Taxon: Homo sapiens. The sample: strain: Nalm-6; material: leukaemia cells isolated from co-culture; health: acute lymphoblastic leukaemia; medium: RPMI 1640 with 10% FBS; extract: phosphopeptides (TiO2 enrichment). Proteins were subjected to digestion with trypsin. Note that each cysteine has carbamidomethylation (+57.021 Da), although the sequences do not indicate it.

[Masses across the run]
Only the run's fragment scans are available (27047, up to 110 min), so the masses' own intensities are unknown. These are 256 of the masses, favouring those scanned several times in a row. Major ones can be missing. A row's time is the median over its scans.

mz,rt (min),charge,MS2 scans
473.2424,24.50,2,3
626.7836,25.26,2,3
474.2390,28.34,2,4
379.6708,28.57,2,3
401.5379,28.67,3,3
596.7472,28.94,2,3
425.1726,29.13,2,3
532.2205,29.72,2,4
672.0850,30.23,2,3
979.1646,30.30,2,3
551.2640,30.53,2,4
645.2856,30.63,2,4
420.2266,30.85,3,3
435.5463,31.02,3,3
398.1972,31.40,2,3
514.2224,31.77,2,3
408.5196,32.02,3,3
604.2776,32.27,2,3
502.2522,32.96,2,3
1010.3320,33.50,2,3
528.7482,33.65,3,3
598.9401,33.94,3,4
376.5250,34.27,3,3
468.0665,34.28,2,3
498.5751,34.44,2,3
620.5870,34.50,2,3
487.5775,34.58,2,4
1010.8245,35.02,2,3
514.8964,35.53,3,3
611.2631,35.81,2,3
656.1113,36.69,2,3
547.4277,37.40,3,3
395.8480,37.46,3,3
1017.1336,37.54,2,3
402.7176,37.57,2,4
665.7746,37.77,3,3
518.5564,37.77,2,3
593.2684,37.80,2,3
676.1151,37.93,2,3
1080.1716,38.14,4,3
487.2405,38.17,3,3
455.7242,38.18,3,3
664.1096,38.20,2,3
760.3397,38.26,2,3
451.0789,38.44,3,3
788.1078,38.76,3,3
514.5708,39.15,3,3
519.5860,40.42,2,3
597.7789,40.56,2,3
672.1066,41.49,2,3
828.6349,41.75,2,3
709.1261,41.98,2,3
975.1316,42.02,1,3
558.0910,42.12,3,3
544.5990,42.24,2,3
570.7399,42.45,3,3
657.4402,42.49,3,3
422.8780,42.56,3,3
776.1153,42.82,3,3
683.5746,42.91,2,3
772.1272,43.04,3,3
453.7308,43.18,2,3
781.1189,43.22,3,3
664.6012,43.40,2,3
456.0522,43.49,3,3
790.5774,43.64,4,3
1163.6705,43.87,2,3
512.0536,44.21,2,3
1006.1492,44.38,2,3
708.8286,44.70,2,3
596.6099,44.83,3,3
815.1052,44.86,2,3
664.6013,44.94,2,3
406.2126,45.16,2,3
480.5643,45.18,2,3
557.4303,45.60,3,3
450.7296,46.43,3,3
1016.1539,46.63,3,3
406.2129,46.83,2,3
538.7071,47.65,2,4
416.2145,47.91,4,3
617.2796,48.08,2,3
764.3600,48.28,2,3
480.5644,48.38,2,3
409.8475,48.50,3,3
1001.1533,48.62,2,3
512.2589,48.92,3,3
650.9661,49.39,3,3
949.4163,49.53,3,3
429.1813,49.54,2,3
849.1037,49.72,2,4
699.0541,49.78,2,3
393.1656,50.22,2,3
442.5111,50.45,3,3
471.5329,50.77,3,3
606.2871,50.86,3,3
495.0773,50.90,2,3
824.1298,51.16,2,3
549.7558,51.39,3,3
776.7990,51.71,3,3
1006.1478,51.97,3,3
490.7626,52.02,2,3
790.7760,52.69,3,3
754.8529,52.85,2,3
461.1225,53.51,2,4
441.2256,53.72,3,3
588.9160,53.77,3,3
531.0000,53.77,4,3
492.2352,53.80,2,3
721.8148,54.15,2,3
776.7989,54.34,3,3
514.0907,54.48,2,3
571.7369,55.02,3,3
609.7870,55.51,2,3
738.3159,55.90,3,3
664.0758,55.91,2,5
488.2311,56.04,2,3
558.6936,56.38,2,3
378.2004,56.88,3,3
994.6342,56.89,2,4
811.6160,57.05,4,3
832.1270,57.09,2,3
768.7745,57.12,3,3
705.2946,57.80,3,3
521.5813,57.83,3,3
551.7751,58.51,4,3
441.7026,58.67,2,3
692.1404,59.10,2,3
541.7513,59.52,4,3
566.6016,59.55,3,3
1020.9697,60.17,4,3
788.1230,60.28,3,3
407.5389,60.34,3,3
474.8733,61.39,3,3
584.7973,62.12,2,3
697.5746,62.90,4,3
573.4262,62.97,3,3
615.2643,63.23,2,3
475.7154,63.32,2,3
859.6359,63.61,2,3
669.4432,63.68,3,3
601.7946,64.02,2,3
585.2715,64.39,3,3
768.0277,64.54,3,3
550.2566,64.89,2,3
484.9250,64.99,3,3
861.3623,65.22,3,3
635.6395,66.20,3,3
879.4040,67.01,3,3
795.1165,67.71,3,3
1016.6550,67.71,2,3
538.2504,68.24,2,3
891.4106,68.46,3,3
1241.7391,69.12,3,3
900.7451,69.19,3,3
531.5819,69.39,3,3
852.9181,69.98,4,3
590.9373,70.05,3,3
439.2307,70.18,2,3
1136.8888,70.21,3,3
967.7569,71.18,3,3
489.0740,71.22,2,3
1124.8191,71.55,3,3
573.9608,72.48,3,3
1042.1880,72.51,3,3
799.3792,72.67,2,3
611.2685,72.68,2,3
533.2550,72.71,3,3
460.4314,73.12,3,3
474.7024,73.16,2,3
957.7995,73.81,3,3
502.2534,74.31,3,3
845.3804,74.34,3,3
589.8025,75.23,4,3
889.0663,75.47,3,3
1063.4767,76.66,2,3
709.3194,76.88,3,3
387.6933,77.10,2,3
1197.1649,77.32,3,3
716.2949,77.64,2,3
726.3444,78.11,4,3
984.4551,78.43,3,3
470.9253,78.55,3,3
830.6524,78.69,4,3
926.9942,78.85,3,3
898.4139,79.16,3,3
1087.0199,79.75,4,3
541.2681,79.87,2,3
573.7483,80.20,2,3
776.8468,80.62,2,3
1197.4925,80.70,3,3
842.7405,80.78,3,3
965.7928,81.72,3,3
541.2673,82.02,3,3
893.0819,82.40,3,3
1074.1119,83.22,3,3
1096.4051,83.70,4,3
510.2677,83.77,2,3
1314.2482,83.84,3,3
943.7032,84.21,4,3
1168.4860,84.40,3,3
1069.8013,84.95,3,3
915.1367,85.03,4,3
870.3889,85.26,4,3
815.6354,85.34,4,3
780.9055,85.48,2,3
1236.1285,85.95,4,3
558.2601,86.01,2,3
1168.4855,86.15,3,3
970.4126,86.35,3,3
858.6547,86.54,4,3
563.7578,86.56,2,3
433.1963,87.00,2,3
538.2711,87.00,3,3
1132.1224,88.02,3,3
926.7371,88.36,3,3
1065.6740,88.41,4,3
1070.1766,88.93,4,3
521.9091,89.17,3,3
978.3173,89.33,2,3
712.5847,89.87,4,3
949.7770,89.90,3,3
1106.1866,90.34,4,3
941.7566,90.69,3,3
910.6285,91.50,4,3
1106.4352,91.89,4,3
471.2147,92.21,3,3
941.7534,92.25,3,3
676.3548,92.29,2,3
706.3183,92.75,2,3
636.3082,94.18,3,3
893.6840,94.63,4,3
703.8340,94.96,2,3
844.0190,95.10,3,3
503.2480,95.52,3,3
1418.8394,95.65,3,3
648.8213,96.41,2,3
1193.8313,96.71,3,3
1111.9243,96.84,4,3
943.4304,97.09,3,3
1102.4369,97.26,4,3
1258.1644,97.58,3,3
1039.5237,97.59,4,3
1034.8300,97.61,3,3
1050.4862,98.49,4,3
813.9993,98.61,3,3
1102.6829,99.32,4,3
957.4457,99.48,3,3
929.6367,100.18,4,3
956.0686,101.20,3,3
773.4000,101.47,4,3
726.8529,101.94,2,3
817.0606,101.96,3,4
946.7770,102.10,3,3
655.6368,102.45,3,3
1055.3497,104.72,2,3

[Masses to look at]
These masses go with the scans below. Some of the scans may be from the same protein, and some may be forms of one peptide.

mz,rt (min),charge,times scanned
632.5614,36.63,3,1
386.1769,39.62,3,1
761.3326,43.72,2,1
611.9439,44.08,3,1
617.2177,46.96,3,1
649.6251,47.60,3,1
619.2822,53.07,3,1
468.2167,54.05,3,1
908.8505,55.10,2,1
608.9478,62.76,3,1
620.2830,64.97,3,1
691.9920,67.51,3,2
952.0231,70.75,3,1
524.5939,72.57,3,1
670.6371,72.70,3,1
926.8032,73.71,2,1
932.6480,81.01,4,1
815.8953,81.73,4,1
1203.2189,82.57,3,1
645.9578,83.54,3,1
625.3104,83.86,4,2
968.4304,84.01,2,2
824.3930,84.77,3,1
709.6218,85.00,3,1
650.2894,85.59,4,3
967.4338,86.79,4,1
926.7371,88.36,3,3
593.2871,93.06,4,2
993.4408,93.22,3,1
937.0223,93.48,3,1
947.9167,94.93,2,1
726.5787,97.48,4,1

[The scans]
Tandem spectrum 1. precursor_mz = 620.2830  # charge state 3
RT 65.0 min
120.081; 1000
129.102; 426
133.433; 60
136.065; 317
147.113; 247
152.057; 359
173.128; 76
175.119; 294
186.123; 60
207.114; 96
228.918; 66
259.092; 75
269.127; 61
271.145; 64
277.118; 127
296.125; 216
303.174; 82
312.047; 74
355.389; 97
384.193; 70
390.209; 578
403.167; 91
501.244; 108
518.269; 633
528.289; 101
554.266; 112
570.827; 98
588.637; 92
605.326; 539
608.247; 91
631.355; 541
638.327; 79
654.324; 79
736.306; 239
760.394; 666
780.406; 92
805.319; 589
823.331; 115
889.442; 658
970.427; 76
Peak labels:
175.119,y_1+ +R
303.174,y_2+ +Q
390.209,y_3+ +S
518.269,y_4+ +Q
631.355,y_5+ +L
760.394,y_6+ +E
889.442,y_7+ +E
186.123,b_2+ +KG
608.247,b_6+
736.306,b_7+ +Q
823.331,b_8+ +S
501.244,y_4-NH3+
638.327,b_7-H3PO4+
805.319,b_8-H2O+
403.167,b_8-H2O++
259.092,int EE
277.118,int FE
120.081,imm. F
Suggested sequence: KGS[+79.9663]PSAQSFEELQSQR, medium, 80%; else KGSPS[+79.9663]AQSFEELQSQR, very low, 20%

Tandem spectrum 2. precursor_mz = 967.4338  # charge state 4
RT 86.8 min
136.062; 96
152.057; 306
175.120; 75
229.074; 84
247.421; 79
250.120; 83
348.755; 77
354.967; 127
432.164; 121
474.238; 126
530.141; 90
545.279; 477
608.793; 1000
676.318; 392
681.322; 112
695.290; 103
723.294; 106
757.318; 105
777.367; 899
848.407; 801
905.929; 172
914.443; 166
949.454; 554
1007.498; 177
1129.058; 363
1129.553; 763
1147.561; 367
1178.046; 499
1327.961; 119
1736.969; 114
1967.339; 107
Peak labels:
175.120,y_1+ +R
474.238,y_4+ +NAN
545.279,y_5+ +A
676.318,y_6+ +M
777.367,y_7+ +T
848.407,y_8+ +A
949.454,y_9+ +T
1147.561,y_11+ +PT
530.141,b_4+
695.290,b_13++
1178.046,b_22++
1129.553,y_11-H2O+
608.793,y_12-H3PO4++
432.164,b_4-H3PO4+
723.294,b_7-H3PO4+
914.443,b_18-H3PO4++
1129.058,b_22-H3PO4++
Suggested sequence: [-17.0265]-QHS[+79.9663]NPGHAGPFPVVSVHNTTINPTS[+79.9663]PTTATMANANR, medium, 80%; else [-17.0265]-QHSNPGHAGPFPVVS[+79.9663]VHNTTINPTS[+79.9663]PTTATMANANR, very low, 5%

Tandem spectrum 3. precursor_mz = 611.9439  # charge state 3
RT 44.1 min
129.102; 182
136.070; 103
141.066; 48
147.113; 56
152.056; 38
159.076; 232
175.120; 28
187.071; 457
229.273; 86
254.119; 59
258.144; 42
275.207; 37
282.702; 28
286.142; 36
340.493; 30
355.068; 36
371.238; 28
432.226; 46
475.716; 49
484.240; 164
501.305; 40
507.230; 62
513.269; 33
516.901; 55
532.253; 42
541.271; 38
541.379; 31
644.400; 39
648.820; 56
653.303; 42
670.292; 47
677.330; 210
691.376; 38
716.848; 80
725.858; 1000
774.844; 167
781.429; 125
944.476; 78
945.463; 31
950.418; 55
Peak labels:
147.113,y_1+ +K
275.207,y_2+ +K
501.305,y_4+ +PE
774.844,y_15++
516.901,y_15+++
187.071,b_2+ +GE
286.142,b_3+ +V
129.102,y_1-H2O+
781.429,y_8-H3PO4+
944.476,y_9-H3PO4+
541.271,y_10-H3PO4++
648.820,y_13-H3PO4++
677.330,y_14-H3PO4++
725.858,y_15-H3PO4++
159.076,a_2+
258.144,a_3+
507.230,int PGGSAH
Suggested sequence: GEVPGGSAHYGGPS[+79.9663]PEKK, high, 99%

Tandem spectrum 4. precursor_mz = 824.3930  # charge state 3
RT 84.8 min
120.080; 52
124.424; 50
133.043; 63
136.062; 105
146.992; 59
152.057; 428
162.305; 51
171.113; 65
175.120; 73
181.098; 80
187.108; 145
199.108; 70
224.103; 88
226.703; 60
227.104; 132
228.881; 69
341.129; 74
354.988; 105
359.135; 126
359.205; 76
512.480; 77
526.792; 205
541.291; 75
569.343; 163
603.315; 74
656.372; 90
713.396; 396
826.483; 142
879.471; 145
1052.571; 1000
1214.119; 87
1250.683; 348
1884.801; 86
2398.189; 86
Peak labels:
175.120,y_1+ +R
359.205,y_3+ +PS
569.343,y_5+ +PL
656.372,y_6+ +S
713.396,y_7+ +G
826.483,y_8+ +L
1052.571,y_10+ +PE
526.792,y_10++
1250.683,y_12+ +PT
171.113,int LG
181.098,int PT-H2O
199.108,int PT
227.104,int PE
133.043,imm. C(cam)
Suggested sequence: QLQQS[+79.9663]PTPTCPTPELGSPLPSR, low, 60%; else QLQQSPT[+79.9663]PTCPTPELGSPLPSR, very low, 25%

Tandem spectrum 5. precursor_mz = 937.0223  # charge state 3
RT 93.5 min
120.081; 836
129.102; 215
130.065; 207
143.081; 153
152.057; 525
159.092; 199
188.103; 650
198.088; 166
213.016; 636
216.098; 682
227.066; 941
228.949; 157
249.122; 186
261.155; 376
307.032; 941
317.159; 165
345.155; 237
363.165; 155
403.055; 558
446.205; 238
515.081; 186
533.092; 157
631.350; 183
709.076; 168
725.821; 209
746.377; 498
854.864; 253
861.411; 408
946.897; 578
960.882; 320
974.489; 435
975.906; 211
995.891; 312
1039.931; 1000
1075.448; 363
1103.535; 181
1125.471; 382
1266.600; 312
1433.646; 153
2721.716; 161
Peak labels:
261.155,y_2+ +NK
631.350,y_5+ +RDV
746.377,y_6+ +D
861.411,y_7+ +D
974.489,y_8+ +I
1103.535,y_9+ +E
1266.600,y_10+ +Y
216.098,b_2+ +NT
363.165,b_3+ +F
129.102,y_1-H2O+
725.821,y_12-H3PO4++
854.864,y_14-H3PO4++
995.891,y_16-H3PO4++
198.088,b_2-H2O+
345.155,b_3-H2O+
446.205,b_4-H2O+
188.103,a_2+
249.122,int TF
120.081,imm. F
159.092,imm. W
Suggested sequence: NTFTAWS[+79.9663]DEES[+79.9663]DYEIDDRDVNK, high, 98%

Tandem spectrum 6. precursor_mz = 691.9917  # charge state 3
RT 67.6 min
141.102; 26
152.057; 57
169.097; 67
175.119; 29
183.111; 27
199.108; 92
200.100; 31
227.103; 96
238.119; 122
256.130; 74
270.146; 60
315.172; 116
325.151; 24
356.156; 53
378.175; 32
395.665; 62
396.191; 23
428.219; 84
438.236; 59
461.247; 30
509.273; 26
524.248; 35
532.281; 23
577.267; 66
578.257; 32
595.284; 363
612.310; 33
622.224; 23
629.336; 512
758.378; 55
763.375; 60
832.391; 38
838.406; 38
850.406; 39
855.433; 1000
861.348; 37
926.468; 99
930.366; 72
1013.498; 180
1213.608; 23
Peak labels:
175.119,y_1+ +R
461.247,y_4+ +SQA
532.281,y_5+ +A
629.336,y_6+ +P
315.172,y_6++
758.378,y_7+ +E
855.433,y_8+ +P
428.219,y_8++
926.468,y_9+ +A
1013.498,y_10+ +S
1213.608,y_12+ +SL
200.100,b_2+ +AQ
622.224,b_6+
861.348,b_9+ +APA
612.310,y_6-NH3+
838.406,y_8-NH3+
356.156,b_4-H3PO4+
524.248,b_6-H3PO4+
595.284,b_7-H3PO4+
763.375,b_9-H3PO4+
850.406,b_10-H3PO4+
930.366,b_10-H2O+
141.102,int PA-CO
169.097,int PA
199.108,int PE-CO
227.103,int PE
238.119,int PAS-H2O
256.130,int PAS
Suggested sequence: AQSS[+79.9663]PAAPASLSAPEPASQAR, medium, 75%; else AQS[+79.9663]SPAAPASLSAPEPASQAR, very low, 25%

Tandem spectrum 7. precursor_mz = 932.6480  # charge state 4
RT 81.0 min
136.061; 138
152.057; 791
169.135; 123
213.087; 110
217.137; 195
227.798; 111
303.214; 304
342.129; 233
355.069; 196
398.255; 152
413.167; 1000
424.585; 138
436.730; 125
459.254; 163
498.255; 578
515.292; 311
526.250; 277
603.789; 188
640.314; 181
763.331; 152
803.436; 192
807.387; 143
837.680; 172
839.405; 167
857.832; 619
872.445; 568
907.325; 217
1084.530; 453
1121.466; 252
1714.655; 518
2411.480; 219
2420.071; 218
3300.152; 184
Peak labels: none made
Suggested sequence: no reliable match

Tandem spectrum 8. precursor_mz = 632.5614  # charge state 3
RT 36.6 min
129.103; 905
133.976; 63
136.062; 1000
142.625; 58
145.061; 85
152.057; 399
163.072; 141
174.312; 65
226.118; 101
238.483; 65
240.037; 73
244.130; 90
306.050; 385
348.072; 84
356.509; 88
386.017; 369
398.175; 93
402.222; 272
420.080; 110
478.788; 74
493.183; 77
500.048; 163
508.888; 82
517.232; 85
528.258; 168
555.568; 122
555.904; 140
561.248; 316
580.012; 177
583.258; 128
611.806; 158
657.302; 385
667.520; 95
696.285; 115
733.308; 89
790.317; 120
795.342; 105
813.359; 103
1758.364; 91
Peak labels:
493.183,y_9++
528.258,b_4+
657.302,b_5+ +E
145.061,y_2-H3PO4+
517.232,y_5-H3PO4+
733.308,y_7-H3PO4+
790.317,y_8-H3PO4+
813.359,b_7-H3PO4+
Suggested sequence: KFDHESS[+79.9663]PGTDEDKS[+79.9663]G, very low, 35%; else KFDHESS[+79.9663]PGT[+79.9663]DEDKSG, very low, 30%; else KFDHES[+79.9663]SPGTDEDKS[+79.9663]G, very low, 10%; else KFDHES[+79.9663]SPGT[+79.9663]DEDKSG, very low, 10%

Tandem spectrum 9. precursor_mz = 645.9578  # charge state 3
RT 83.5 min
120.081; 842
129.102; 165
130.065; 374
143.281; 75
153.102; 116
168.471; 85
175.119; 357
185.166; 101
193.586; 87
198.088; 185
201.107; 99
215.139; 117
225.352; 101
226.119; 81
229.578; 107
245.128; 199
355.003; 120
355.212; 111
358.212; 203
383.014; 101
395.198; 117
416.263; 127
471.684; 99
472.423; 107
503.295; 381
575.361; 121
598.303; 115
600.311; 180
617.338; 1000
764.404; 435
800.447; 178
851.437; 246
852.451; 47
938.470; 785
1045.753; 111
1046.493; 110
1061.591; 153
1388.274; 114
Peak labels:
175.119,y_1+ +R
416.263,y_3+ +LQ
503.295,y_4+ +S
617.338,y_5+ +N
764.404,y_6+ +F
851.437,y_7+ +S
938.470,y_8+ +S
215.139,b_2+ +LT
600.311,y_5-NH3+
598.303,b_5-H3PO4+
120.081,imm. F
Suggested sequence: LTQS[+79.9663]WSSQSSFNSLQR, low, 50%; else LTQSWS[+79.9663]SQSSFNSLQR, very low, 25%; else LTQSWSS[+79.9663]QSSFNSLQR, very low, 20%

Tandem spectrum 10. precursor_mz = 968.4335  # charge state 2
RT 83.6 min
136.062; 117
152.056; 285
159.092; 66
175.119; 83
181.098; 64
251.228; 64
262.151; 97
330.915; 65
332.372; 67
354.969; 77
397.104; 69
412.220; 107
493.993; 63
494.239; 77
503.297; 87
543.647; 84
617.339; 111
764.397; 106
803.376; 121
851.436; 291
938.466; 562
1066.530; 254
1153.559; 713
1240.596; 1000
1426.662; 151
Peak labels:
175.119,y_1+ +R
503.297,y_4+ +SLQ
617.339,y_5+ +N
764.397,y_6+ +F
851.436,y_7+ +S
938.466,y_8+ +S
1066.530,y_9+ +Q
1153.559,y_10+ +S
1240.596,y_11+ +S
1426.662,y_12+ +W
412.220,b_4-H3PO4+
159.092,imm. W
Suggested sequence: LT[+79.9663]QSWSSQSSFNSLQR, low, 50%; else LTQS[+79.9663]WSSQSSFNSLQR, low, 45%

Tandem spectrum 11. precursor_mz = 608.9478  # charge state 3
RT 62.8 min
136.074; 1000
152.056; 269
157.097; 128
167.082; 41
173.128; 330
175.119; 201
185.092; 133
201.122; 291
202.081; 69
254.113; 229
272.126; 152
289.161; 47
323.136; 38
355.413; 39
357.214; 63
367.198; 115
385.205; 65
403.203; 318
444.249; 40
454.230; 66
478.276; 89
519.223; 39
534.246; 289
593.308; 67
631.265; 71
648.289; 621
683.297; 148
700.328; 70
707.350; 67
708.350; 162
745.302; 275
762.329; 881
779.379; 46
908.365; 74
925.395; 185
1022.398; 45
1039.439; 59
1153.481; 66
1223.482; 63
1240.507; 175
Peak labels:
175.119,y_1+ +R
289.161,y_2+ +N
403.203,y_3+ +N
534.246,y_4+ +M
648.289,y_5+ +N
762.329,y_6+ +N
925.395,y_7+ +Y
1039.439,y_8+ +N
1153.481,y_9+ +N
1240.507,y_10+ +S
201.122,b_2+ +IS
385.205,b_4+ +PS
631.265,y_5-NH3+
745.302,y_6-NH3+
908.365,y_7-NH3+
1022.398,y_8-NH3+
1223.482,y_10-NH3+
367.198,b_4-H2O+
454.230,b_5-H2O+
173.128,a_2+
357.214,a_4+
157.097,int SP-CO
167.082,int SP-H2O
185.092,int SP
202.081,int SN
254.113,int SPS-H2O
272.126,int SPS
136.074,imm. Y
Suggested sequence: ISPSSLSNNYNNMNNR, high, 99%

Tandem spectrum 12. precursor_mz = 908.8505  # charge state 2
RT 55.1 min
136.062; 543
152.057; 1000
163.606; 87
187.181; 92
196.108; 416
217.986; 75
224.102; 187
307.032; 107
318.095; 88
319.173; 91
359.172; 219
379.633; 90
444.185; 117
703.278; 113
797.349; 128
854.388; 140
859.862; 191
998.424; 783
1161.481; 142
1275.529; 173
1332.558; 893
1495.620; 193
Peak labels:
319.173,y_3+ +GSR
797.349,y_9+
854.388,y_10+ +G
998.424,y_12+ +GS
1161.481,y_13+ +Y
1275.529,y_15+ +GG
1332.558,y_16+ +G
1495.620,y_17+ +Y
224.102,b_3-H3PO4+
444.185,b_5-H3PO4+
859.862,prec-H3PO4++
Suggested sequence: GS[+79.9663]PYGGGYGSGGGSGGYGSR, fairly high, 90%

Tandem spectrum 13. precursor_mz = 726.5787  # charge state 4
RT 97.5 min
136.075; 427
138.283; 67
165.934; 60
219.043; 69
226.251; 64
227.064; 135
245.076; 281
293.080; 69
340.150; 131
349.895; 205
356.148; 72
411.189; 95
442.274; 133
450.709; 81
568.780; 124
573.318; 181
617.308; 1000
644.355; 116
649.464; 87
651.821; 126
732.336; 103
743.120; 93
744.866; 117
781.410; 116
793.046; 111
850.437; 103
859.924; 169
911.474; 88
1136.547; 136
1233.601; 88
Peak labels:
442.274,y_4+
573.318,y_5+ +M
644.355,y_6+ +A
781.410,y_7+ +H
1136.547,y_10+ +PEE
568.780,y_10++
1233.601,y_11+ +P
617.308,y_11++
245.076,b_2+ +ED
651.821,y_12-H3PO4++
744.866,y_14-H3PO4++
859.924,y_16-H3PO4++
227.064,b_2-H2O+
340.150,b_3-H2O+
411.189,b_4-H2O+
136.075,imm. Y
Suggested sequence: EDLAYMNHIMVSVS[+79.9663]PPEEHAMPIGR, medium, 80%; else EDLAYMNHIMVS[+79.9663]VSPPEEHAMPIGR, very low, 5%

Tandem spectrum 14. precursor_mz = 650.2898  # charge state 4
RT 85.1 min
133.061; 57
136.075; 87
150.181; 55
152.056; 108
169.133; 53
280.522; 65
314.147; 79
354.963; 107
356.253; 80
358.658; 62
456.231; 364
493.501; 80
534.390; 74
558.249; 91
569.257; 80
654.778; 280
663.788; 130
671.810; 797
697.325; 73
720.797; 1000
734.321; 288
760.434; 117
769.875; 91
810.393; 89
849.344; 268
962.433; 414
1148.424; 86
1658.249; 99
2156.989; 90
Peak labels:
456.231,y_4+
734.321,y_6+ +YD
849.344,y_7+ +D
962.433,y_8+ +L
720.797,b_12++
358.658,y_6-H2O++
558.249,b_10-H3PO4++
654.778,b_11-H2O++
671.810,b_12-H3PO4++
769.875,b_14-H3PO4++
136.075,imm. Y
Suggested sequence: RDS[+79.9663]FDDRGPSLNPVLDYDHGSR, low, 55%; else RDSFDDRGPS[+79.9663]LNPVLDYDHGSR, very low, 30%

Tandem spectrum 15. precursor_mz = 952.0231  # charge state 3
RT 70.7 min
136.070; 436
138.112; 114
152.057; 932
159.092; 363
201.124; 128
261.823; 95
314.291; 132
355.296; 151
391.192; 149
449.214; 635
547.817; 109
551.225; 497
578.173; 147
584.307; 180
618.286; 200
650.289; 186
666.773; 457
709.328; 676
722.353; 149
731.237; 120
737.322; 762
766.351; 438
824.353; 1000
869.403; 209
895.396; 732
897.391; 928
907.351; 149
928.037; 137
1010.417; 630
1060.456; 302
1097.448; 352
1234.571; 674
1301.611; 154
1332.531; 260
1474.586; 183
Peak labels:
391.192,y_3+ +SER
551.225,y_4+ +C
650.289,y_5+ +V
737.322,y_6+ +S
824.353,y_7+ +S
895.396,y_8+ +A
1010.417,y_9+ +D
1097.448,y_10+ +S
449.214,b_3+ +RYE
709.328,b_5+ +PY
766.351,b_6+ +G
897.391,b_7+ +M
1060.456,b_8+ +Y
Suggested sequence: RYEPYGMYS[+79.9663]DDDANSDASSVCSER, fairly high, 95%

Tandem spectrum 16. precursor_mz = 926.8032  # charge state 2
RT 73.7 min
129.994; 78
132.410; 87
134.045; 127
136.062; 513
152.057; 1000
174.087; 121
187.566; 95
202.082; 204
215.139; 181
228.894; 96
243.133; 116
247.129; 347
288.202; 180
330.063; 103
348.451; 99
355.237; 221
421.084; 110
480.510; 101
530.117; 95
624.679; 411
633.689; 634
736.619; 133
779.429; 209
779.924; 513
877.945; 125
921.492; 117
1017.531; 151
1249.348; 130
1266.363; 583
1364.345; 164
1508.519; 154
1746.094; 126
Peak labels:
134.045,y_1+ +D
247.129,y_2+ +I
202.082,b_2+ +NS
1364.345,b_11+
1266.363,b_11-H3PO4+
633.689,b_11-H3PO4++
1508.519,b_13-H3PO4+
174.087,a_2+
Suggested sequence: NSAT[+79.9663]CHS[+79.9663]EDSDLEID, low, 45%; else NSAT[+79.9663]CHSEDS[+79.9663]DLEID, very low, 20%; else NSATCHS[+79.9663]EDS[+79.9663]DLEID, very low, 15%

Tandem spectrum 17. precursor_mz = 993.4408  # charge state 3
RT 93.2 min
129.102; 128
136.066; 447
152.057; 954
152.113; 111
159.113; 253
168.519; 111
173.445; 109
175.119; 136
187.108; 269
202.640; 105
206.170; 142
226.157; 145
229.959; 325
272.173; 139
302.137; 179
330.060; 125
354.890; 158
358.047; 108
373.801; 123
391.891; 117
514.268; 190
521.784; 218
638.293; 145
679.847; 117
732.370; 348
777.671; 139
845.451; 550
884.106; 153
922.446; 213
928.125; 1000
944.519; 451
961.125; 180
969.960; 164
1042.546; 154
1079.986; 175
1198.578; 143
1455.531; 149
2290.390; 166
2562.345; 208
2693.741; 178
Peak labels:
1042.546,y_9+
521.784,y_9++
514.268,b_4+
732.370,b_6+ +AF
845.451,b_7+ +I
944.519,b_8+ +V
129.102,y_1-H2O+
Suggested sequence: RLEDAFIVIS[+79.9663]DS[+79.9663]DGEEPKEENGLQK, low, 60%

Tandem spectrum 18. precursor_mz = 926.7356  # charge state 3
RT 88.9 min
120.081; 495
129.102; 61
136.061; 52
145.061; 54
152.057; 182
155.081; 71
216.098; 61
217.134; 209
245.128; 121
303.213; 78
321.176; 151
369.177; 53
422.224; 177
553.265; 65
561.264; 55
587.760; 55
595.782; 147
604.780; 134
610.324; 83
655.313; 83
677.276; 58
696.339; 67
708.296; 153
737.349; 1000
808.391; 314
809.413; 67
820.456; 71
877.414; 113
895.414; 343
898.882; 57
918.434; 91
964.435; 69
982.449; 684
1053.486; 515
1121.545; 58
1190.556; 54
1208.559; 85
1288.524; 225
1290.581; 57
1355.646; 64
Peak labels:
321.176,y_3+ +SSK
422.224,y_4+ +T
553.265,y_5+ +M
737.349,y_7+ +PS
369.177,y_7++
808.391,y_8+ +A
895.414,y_9+ +S
982.449,y_10+ +S
1053.486,y_11+ +A
245.128,b_2+ +FP
696.339,b_6+
809.413,b_7+ +L
129.102,y_1-H2O+
877.414,y_9-H2O+
964.435,y_10-H2O+
1208.559,b_11-H3PO4+
1288.524,b_11-H2O+
217.134,a_2+
145.061,int GS
216.098,int SQ
120.081,imm. F
Suggested sequence: FPPPQELS[+79.9663]QDSFGSQASSAPSMTSSK, medium, 80%; else FPPPQELSQDS[+79.9663]FGSQASSAPSMTSSK, very low, 15%

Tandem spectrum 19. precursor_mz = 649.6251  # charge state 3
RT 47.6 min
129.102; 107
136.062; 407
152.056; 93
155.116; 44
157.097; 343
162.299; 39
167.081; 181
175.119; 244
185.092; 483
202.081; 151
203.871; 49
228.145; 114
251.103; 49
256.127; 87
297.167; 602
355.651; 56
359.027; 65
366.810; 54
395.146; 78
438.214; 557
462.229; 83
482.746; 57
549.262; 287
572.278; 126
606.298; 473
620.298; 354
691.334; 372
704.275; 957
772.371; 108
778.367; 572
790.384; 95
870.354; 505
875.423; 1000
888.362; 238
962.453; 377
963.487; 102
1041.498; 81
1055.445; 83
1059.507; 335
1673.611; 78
Peak labels:
175.119,y_1+ +R
462.229,y_4+ +ASE
549.262,y_5+ +S
620.298,y_6+ +A
691.334,y_7+ +A
778.367,y_8+ +S
875.423,y_9+ +P
438.214,y_9++
962.453,y_10+ +S
1059.507,y_11+ +P
228.145,b_2+ +RA
395.146,b_3+ +S[+79.9663]
704.275,b_6+ +PPD
888.362,b_8+ +PS
1041.498,y_11-H2O+
297.167,b_3-H3PO4+
606.298,b_6-H3PO4+
790.384,b_8-H3PO4+
870.354,b_8-H2O+
157.097,int PS-CO
167.081,int PS-H2O
185.092,int PS
256.127,int PSA
Suggested sequence: RAS[+79.9663]PPDPSPSPSAASASER, high, 99%

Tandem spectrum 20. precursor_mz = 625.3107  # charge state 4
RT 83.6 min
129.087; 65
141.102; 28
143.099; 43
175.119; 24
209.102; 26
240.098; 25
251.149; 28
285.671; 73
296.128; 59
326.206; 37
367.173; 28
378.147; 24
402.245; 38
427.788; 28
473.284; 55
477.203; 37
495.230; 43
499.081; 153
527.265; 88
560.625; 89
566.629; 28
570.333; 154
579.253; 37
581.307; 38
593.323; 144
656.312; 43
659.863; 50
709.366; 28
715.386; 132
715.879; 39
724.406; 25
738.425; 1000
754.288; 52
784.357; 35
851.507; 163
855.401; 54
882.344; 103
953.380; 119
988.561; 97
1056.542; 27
Peak labels:
175.119,y_1+ +R
402.245,y_4+ +AVG
473.284,y_5+ +A
570.333,y_6+ +P
285.671,y_6++
738.425,y_8+ +PA
851.507,y_9+ +L
988.561,y_10+ +H
659.863,y_14++
754.288,b_6+
882.344,b_7+ +Q
953.380,b_8+ +A
715.386,y_15-NH3++
527.265,b_5-H3PO4+
656.312,b_6-H3PO4+
784.357,b_7-H3PO4+
855.401,b_8-H3PO4+
209.102,int AH
251.149,int HL
367.173,int ASAH
Suggested sequence: KS[+79.9663]PTMEQAVQTASAHLPAPAAVGR, fairly high, 85%; else KSPT[+79.9663]MEQAVQTASAHLPAPAAVGR, very low, 15%

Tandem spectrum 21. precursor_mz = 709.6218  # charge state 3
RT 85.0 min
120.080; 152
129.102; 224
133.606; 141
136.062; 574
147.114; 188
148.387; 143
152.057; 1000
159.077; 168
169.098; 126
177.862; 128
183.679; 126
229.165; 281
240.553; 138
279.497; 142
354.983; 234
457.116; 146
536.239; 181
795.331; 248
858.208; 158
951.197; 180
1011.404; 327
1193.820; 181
Peak labels:
147.114,y_1+ +K
536.239,y_4+ +EEM
795.331,y_6+ +MQ
1011.404,y_8+ +SE
159.077,b_2+ +SA
129.102,y_1-H2O+
Suggested sequence: SATLS[+79.9663]STESTASEMQEEMK, very low, 20%; else SATLSSTES[+79.9663]TASEMQEEMK, very low, 20%; else SATLSS[+79.9663]TESTASEMQEEMK, very low, 15%; else SAT[+79.9663]LSSTESTASEMQEEMK, very low, 15%

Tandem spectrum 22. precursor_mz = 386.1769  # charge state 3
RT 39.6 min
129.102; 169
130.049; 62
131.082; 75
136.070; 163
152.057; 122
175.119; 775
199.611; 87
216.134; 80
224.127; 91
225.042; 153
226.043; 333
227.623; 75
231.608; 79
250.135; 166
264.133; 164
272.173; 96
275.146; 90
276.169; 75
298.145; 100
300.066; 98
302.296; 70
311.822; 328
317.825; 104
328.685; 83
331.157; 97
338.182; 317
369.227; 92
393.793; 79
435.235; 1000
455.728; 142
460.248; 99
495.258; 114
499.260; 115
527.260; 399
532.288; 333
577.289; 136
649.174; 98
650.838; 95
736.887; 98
Peak labels:
175.119,y_1+ +R
338.182,y_2+ +Y
435.235,y_3+ +P
532.288,y_4+ +P
495.258,y_8++
199.611,b_4-H3PO4++
527.260,b_5-H3PO4+
264.133,b_5-H3PO4++
Suggested sequence: S[+79.9663]ATREPPYR, fairly high, 90%; else SAT[+79.9663]REPPYR, very low, 5%

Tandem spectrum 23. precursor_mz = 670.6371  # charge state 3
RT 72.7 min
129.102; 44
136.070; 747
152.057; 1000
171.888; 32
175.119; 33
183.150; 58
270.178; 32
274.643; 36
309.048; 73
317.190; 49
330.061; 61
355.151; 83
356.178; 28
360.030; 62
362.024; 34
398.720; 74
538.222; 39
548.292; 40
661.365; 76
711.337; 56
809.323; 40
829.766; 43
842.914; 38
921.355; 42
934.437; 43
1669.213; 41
Peak labels: none made
Suggested sequence: not identified

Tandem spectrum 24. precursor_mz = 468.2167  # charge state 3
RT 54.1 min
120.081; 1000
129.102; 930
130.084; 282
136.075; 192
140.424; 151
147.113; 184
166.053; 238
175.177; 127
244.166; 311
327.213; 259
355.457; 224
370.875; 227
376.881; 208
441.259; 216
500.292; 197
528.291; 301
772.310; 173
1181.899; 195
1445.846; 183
Peak labels:
147.113,y_1+ +K
244.166,y_2+ +P
327.213,b_3+ +RGL
441.259,b_4+ +N
528.291,b_5+ +S
129.102,y_1-H2O+
130.084,y_1-NH3+
500.292,a_5+
120.081,imm. F
Suggested sequence: RGLNSSFETS[+79.9663]PK, low, 50%; else RGLNSSFET[+79.9663]SPK, very low, 20%; else RGLNSS[+79.9663]FETSPK, very low, 15%

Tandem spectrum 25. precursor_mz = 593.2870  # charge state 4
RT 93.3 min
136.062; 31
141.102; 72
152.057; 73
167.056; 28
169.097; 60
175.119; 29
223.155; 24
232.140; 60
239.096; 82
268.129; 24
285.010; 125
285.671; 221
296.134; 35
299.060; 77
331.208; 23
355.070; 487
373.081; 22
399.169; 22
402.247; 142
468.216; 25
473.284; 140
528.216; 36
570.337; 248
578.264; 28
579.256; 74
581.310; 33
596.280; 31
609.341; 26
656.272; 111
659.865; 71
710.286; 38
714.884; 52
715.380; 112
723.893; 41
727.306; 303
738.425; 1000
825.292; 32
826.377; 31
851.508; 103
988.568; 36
Compared with scan 20, the neutral mass is about 128.09 Da lighter. The peaks in common include scan 20's y_4+, y_5+, y_6+, y_6++, y_8+, y_9+, y_10+ and y_14++. Shifted by that mass: scan 20's b_8+ to 825.292 (b_7+ here).
Peak labels:
175.119,y_1+ +R
232.140,y_2+ +G
331.208,y_3+ +V
402.247,y_4+ +A
473.284,y_5+ +A
570.337,y_6+ +P
285.671,y_6++
738.425,y_8+ +PA
851.508,y_9+ +L
988.568,y_10+ +H
609.341,y_13++ +ASA
659.865,y_14++ +T
723.893,y_15++ +Q
825.292,b_7+
714.884,y_15-H2O++
715.380,y_15-NH3++
268.129,b_3-H3PO4+
399.169,b_4-H3PO4+
528.216,b_5-H3PO4+
656.272,b_6-H3PO4+
727.306,b_7-H3PO4+
826.377,b_8-H3PO4+
141.102,int PA-CO
169.097,int PA
296.134,int SAH
Suggested sequence: S[+79.9663]PTMEQAVQTASAHLPAPAAVGR, fairly high, 85%; else SPT[+79.9663]MEQAVQTASAHLPAPAAVGR, very low, 10%

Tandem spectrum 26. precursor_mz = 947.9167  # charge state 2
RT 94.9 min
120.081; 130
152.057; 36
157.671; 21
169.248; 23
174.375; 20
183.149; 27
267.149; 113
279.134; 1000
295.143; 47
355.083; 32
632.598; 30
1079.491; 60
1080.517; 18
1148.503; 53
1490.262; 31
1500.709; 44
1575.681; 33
Peak labels:
279.134,y_2+ +PY
295.143,b_2+ +FF
1079.491,b_10+
1148.503,b_11-H3PO4+
267.149,a_2+
120.081,imm. F
Suggested sequence: FFSSETTAAHS[+79.9663]LVGTPY, very low, 30%; else FFSSETTAAHSLVGT[+79.9663]PY, very low, 15%; else FFSS[+79.9663]ETTAAHSLVGTPY, very low, 10%; else FFS[+79.9663]SETTAAHSLVGTPY, very low, 10%

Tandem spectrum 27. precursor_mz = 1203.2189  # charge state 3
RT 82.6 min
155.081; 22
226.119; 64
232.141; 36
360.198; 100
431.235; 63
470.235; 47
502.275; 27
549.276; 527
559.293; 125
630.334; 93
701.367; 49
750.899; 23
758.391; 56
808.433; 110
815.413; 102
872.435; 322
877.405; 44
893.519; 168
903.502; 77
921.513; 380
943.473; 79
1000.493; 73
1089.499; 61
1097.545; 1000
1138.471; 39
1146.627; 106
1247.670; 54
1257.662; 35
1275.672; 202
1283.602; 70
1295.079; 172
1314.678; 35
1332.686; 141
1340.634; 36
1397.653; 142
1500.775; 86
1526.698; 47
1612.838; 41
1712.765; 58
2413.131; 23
Peak labels:
232.141,y_2+ +GR
360.198,y_4+ +GA
431.235,y_5+ +A
502.275,y_6+ +A
559.293,y_7+ +G
630.334,y_8+ +A
701.367,y_9+ +A
758.391,y_10+ +G
815.413,y_11+ +G
872.435,y_12+ +G
943.473,y_13+ +A
1000.493,y_14+ +G
1097.545,y_15+ +P
549.276,y_15++
1283.602,y_17+ +GE
1340.634,y_18+ +G
1397.653,y_19+ +G
1526.698,y_20+ +E
1712.765,y_22+ +GE
1138.471,y_27++
470.235,b_4+
808.433,b_7+ +PLQ
921.513,b_8+ +L
1146.627,b_11+ +PGA
1275.672,b_12+ +E
1332.686,b_13+ +G
1500.775,b_15+ +PA
750.899,b_15++
1089.499,y_27-H3PO4++
1295.079,y_32-H3PO4++
903.502,b_8-H2O+
1257.662,b_12-H2O+
1314.678,b_13-H2O+
2413.131,b_25-H3PO4+
893.519,a_8+
1247.670,a_12+
155.081,int PG
226.119,int PGA
Suggested sequence: ESPRPLQLPGAEGPAIS[+79.9663]DGEEGGGEPGAGGGAAGAAGAGR, high, 99%

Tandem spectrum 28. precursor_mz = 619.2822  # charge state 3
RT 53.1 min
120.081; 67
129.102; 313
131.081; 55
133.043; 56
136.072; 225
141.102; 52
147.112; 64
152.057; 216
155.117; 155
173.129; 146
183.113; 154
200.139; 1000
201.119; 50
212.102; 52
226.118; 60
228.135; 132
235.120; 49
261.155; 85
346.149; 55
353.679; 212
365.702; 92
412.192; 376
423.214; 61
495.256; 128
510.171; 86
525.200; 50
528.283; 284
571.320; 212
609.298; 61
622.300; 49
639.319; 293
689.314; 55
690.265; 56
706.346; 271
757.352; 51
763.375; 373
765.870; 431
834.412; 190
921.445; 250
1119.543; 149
Peak labels:
147.112,y_1+ +K
261.155,y_2+ +N
131.081,y_2++
495.256,y_4+ +SF
609.298,y_5+ +N
706.346,y_6+ +P
353.679,y_6++
763.375,y_7+ +G
834.412,y_8+ +A
921.445,y_9+ +S
1119.543,y_11+ +PT
228.135,b_2+ +NI
129.102,y_1-H2O+
765.870,y_15-H3PO4++
639.319,b_6-H3PO4+
200.139,a_2+
212.102,int PN
226.118,int AGP
510.171,int GRDT[+79.9663]
120.081,imm. F
Suggested sequence: NIGRDT[+79.9663]PTSAGPNSFNK, high, 98%

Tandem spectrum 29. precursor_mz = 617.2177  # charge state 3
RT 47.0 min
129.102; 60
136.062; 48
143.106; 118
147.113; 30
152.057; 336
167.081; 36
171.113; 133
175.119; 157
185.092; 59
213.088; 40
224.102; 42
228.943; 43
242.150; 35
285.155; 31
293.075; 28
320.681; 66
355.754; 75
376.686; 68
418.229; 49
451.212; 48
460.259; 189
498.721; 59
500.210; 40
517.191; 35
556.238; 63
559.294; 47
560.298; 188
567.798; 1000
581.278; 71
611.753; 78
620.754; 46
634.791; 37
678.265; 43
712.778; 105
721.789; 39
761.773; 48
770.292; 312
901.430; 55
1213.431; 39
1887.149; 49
Peak labels:
175.119,y_1+ +R
460.259,y_3+ +RE
376.686,y_5++ +YE
498.721,y_7++ +ED
556.238,y_8++ +D
620.754,y_9++ +E
678.265,y_10++ +D
761.773,y_11++ +S[+79.9663]
213.088,b_2+ +DP
611.753,y_9-H2O++
712.778,y_11-H3PO4++
770.292,y_12-H3PO4++
185.092,a_2+
Suggested sequence: DPDS[+79.9663]DEDEDYERER, high, 99%

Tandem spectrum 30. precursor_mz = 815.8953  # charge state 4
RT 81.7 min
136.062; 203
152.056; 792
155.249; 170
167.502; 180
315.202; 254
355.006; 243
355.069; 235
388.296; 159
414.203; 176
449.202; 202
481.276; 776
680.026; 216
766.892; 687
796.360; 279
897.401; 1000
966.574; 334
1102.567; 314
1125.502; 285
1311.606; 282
Peak labels:
315.202,y_3+ +PAK
796.360,b_7+
897.401,b_8+ +T
449.202,b_8++
1125.502,b_10+ +LD
1311.606,b_12+ +EG
481.276,y_5-H3PO4+
Suggested sequence: RPTPNDDTLDEGVGLVHSNIATEHIPS[+79.9663]PAK, low, 60%

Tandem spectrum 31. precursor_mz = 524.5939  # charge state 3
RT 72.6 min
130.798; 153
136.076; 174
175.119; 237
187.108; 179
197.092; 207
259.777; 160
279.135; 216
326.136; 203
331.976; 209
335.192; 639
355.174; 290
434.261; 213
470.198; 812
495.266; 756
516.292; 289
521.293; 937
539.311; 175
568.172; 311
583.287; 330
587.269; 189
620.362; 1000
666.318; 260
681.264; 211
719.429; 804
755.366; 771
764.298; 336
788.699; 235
Peak labels:
335.192,y_3+ +STK
434.261,y_4+ +V
521.293,y_5+ +S
620.362,y_6+ +V
719.429,y_7+ +V
568.172,b_4+
681.264,b_5+ +L
355.174,b_3-H3PO4+
470.198,b_4-H3PO4+
583.287,b_5-H3PO4+
764.298,b_6-H2O+
755.366,b_7-H3PO4+
187.108,int VS
Suggested sequence: S[+79.9663]REDLTAVVSVSTK, high, 99%

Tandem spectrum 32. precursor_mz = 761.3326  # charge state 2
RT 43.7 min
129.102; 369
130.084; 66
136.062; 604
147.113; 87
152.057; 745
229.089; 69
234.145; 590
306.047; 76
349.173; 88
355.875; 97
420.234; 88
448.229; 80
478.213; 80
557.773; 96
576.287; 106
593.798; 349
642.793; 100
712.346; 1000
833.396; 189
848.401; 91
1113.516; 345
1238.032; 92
Peak labels:
147.113,y_1+ +K
234.145,y_2+ +S
349.173,y_3+ +D
478.213,y_4+ +E
848.401,y_7+ +EQL
1113.516,y_9+ +HQ
129.102,y_1-H2O+
130.084,y_1-NH3+
448.229,b_4-H3PO4+
576.287,b_5-H3PO4+
833.396,b_7-H3PO4+
712.346,prec-H3PO4++
Suggested sequence: S[+79.9663]LQHQEQLEDSK, high, 99%

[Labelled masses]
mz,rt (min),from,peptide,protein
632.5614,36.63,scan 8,KFDHESS[+79.9663]PGTDEDKS[+79.9663]G (site uncertain),PPIG
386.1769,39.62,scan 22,S[+79.9663]ATREPPYR (site uncertain),MATR3
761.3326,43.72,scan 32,S[+79.9663]LQHQEQLEDSK,PIMREG
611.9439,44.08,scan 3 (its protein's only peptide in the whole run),GEVPGGSAHYGGPS[+79.9663]PEKK,RECQL5 (rests on one peptide)
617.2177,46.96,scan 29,DPDS[+79.9663]DEDEDYERER,RBM17
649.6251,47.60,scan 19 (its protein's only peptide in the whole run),RAS[+79.9663]PPDPSPSPSAASASER,ICE1 (rests on one peptide)
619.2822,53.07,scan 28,NIGRDT[+79.9663]PTSAGPNSFNK,PCNP
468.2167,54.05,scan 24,RGLNSSFETS[+79.9663]PK (site uncertain),VRK3
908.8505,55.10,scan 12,GS[+79.9663]PYGGGYGSGGGSGGYGSR,HNRNPA3
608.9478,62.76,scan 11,ISPSSLSNNYNNMNNR,USP15
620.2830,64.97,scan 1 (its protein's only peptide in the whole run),KGS[+79.9663]PSAQSFEELQSQR (site uncertain),TWIST2 (rests on one peptide)
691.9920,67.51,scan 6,AQSS[+79.9663]PAAPASLSAPEPASQAR (site uncertain),HDAC7
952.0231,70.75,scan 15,RYEPYGMYS[+79.9663]DDDANSDASSVCSER,CLASP1
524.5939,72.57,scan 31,S[+79.9663]REDLTAVVSVSTK,TJP2
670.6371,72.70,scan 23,not assigned,-
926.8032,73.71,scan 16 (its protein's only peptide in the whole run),NSAT[+79.9663]CHS[+79.9663]EDSDLEID (only a guess),"PDCL, if the peptide is right (rests on one peptide)"
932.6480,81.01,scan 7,not assigned,-
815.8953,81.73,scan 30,RPTPNDDTLDEGVGLVHSNIATEHIPS[+79.9663]PAK (uncertain),"HMGCS1, if the peptide is right"
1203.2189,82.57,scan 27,ESPRPLQLPGAEGPAIS[+79.9663]DGEEGGGEPGAGGGAAGAAGAGR,LARP1
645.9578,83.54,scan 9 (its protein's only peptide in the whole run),LTQS[+79.9663]WSSQSSFNSLQR (site uncertain),ETS1 (rests on one peptide)
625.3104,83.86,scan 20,KS[+79.9663]PTMEQAVQTASAHLPAPAAVGR (site uncertain),LSM14A
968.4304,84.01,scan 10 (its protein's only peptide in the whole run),LT[+79.9663]QSWSSQSSFNSLQR (site uncertain),ETS1 (rests on one peptide)
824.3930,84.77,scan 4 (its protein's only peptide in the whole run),QLQQS[+79.9663]PTPTCPTPELGSPLPSR (site uncertain),CDAN1 (rests on one peptide)
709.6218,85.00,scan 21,SATLS[+79.9663]STESTASEMQEEMK (only a guess),"AKAP12, if the peptide is right"
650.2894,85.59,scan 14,RDS[+79.9663]FDDRGPSLNPVLDYDHGSR (site uncertain),MATR3
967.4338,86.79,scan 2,[-17.0265]-QHS[+79.9663]NPGHAGPFPVVSVHNTTINPTS[+79.9663]PTTATMANANR (site uncertain),TRIM33
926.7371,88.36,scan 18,FPPPQELS[+79.9663]QDSFGSQASSAPSMTSSK (site uncertain),ARID1A
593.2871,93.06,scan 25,S[+79.9663]PTMEQAVQTASAHLPAPAAVGR (site uncertain),LSM14A
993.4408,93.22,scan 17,RLEDAFIVIS[+79.9663]DS[+79.9663]DGEEPKEENGLQK (uncertain),"UIMC1, if the peptide is right"
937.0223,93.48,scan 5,NTFTAWS[+79.9663]DEES[+79.9663]DYEIDDRDVNK,LARP1
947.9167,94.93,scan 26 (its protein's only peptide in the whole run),FFSSETTAAHS[+79.9663]LVGTPY (only a guess),"NEK6, if the peptide is right (rests on one peptide)"
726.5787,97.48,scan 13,EDLAYMNHIMVSVS[+79.9663]PPEEHAMPIGR (site uncertain),ETV6

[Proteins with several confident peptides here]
- Scans 5 and 27: 2 peptides of La-related protein 1 (LARP1, Q6PKG0). These scans cover residues 74-113 and 621-642 of its 1096 residues.
- Scans 14 and 22: 2 peptides of Matrin-3 (MATR3, P43243). These scans cover residues 164-172 and 186-207 of its 847 residues.
- Scans 20 and 25: 2 peptides of Protein LSM14 homolog A (LSM14A, Q8ND56). These scans cover residues 191-214 of its 463 residues.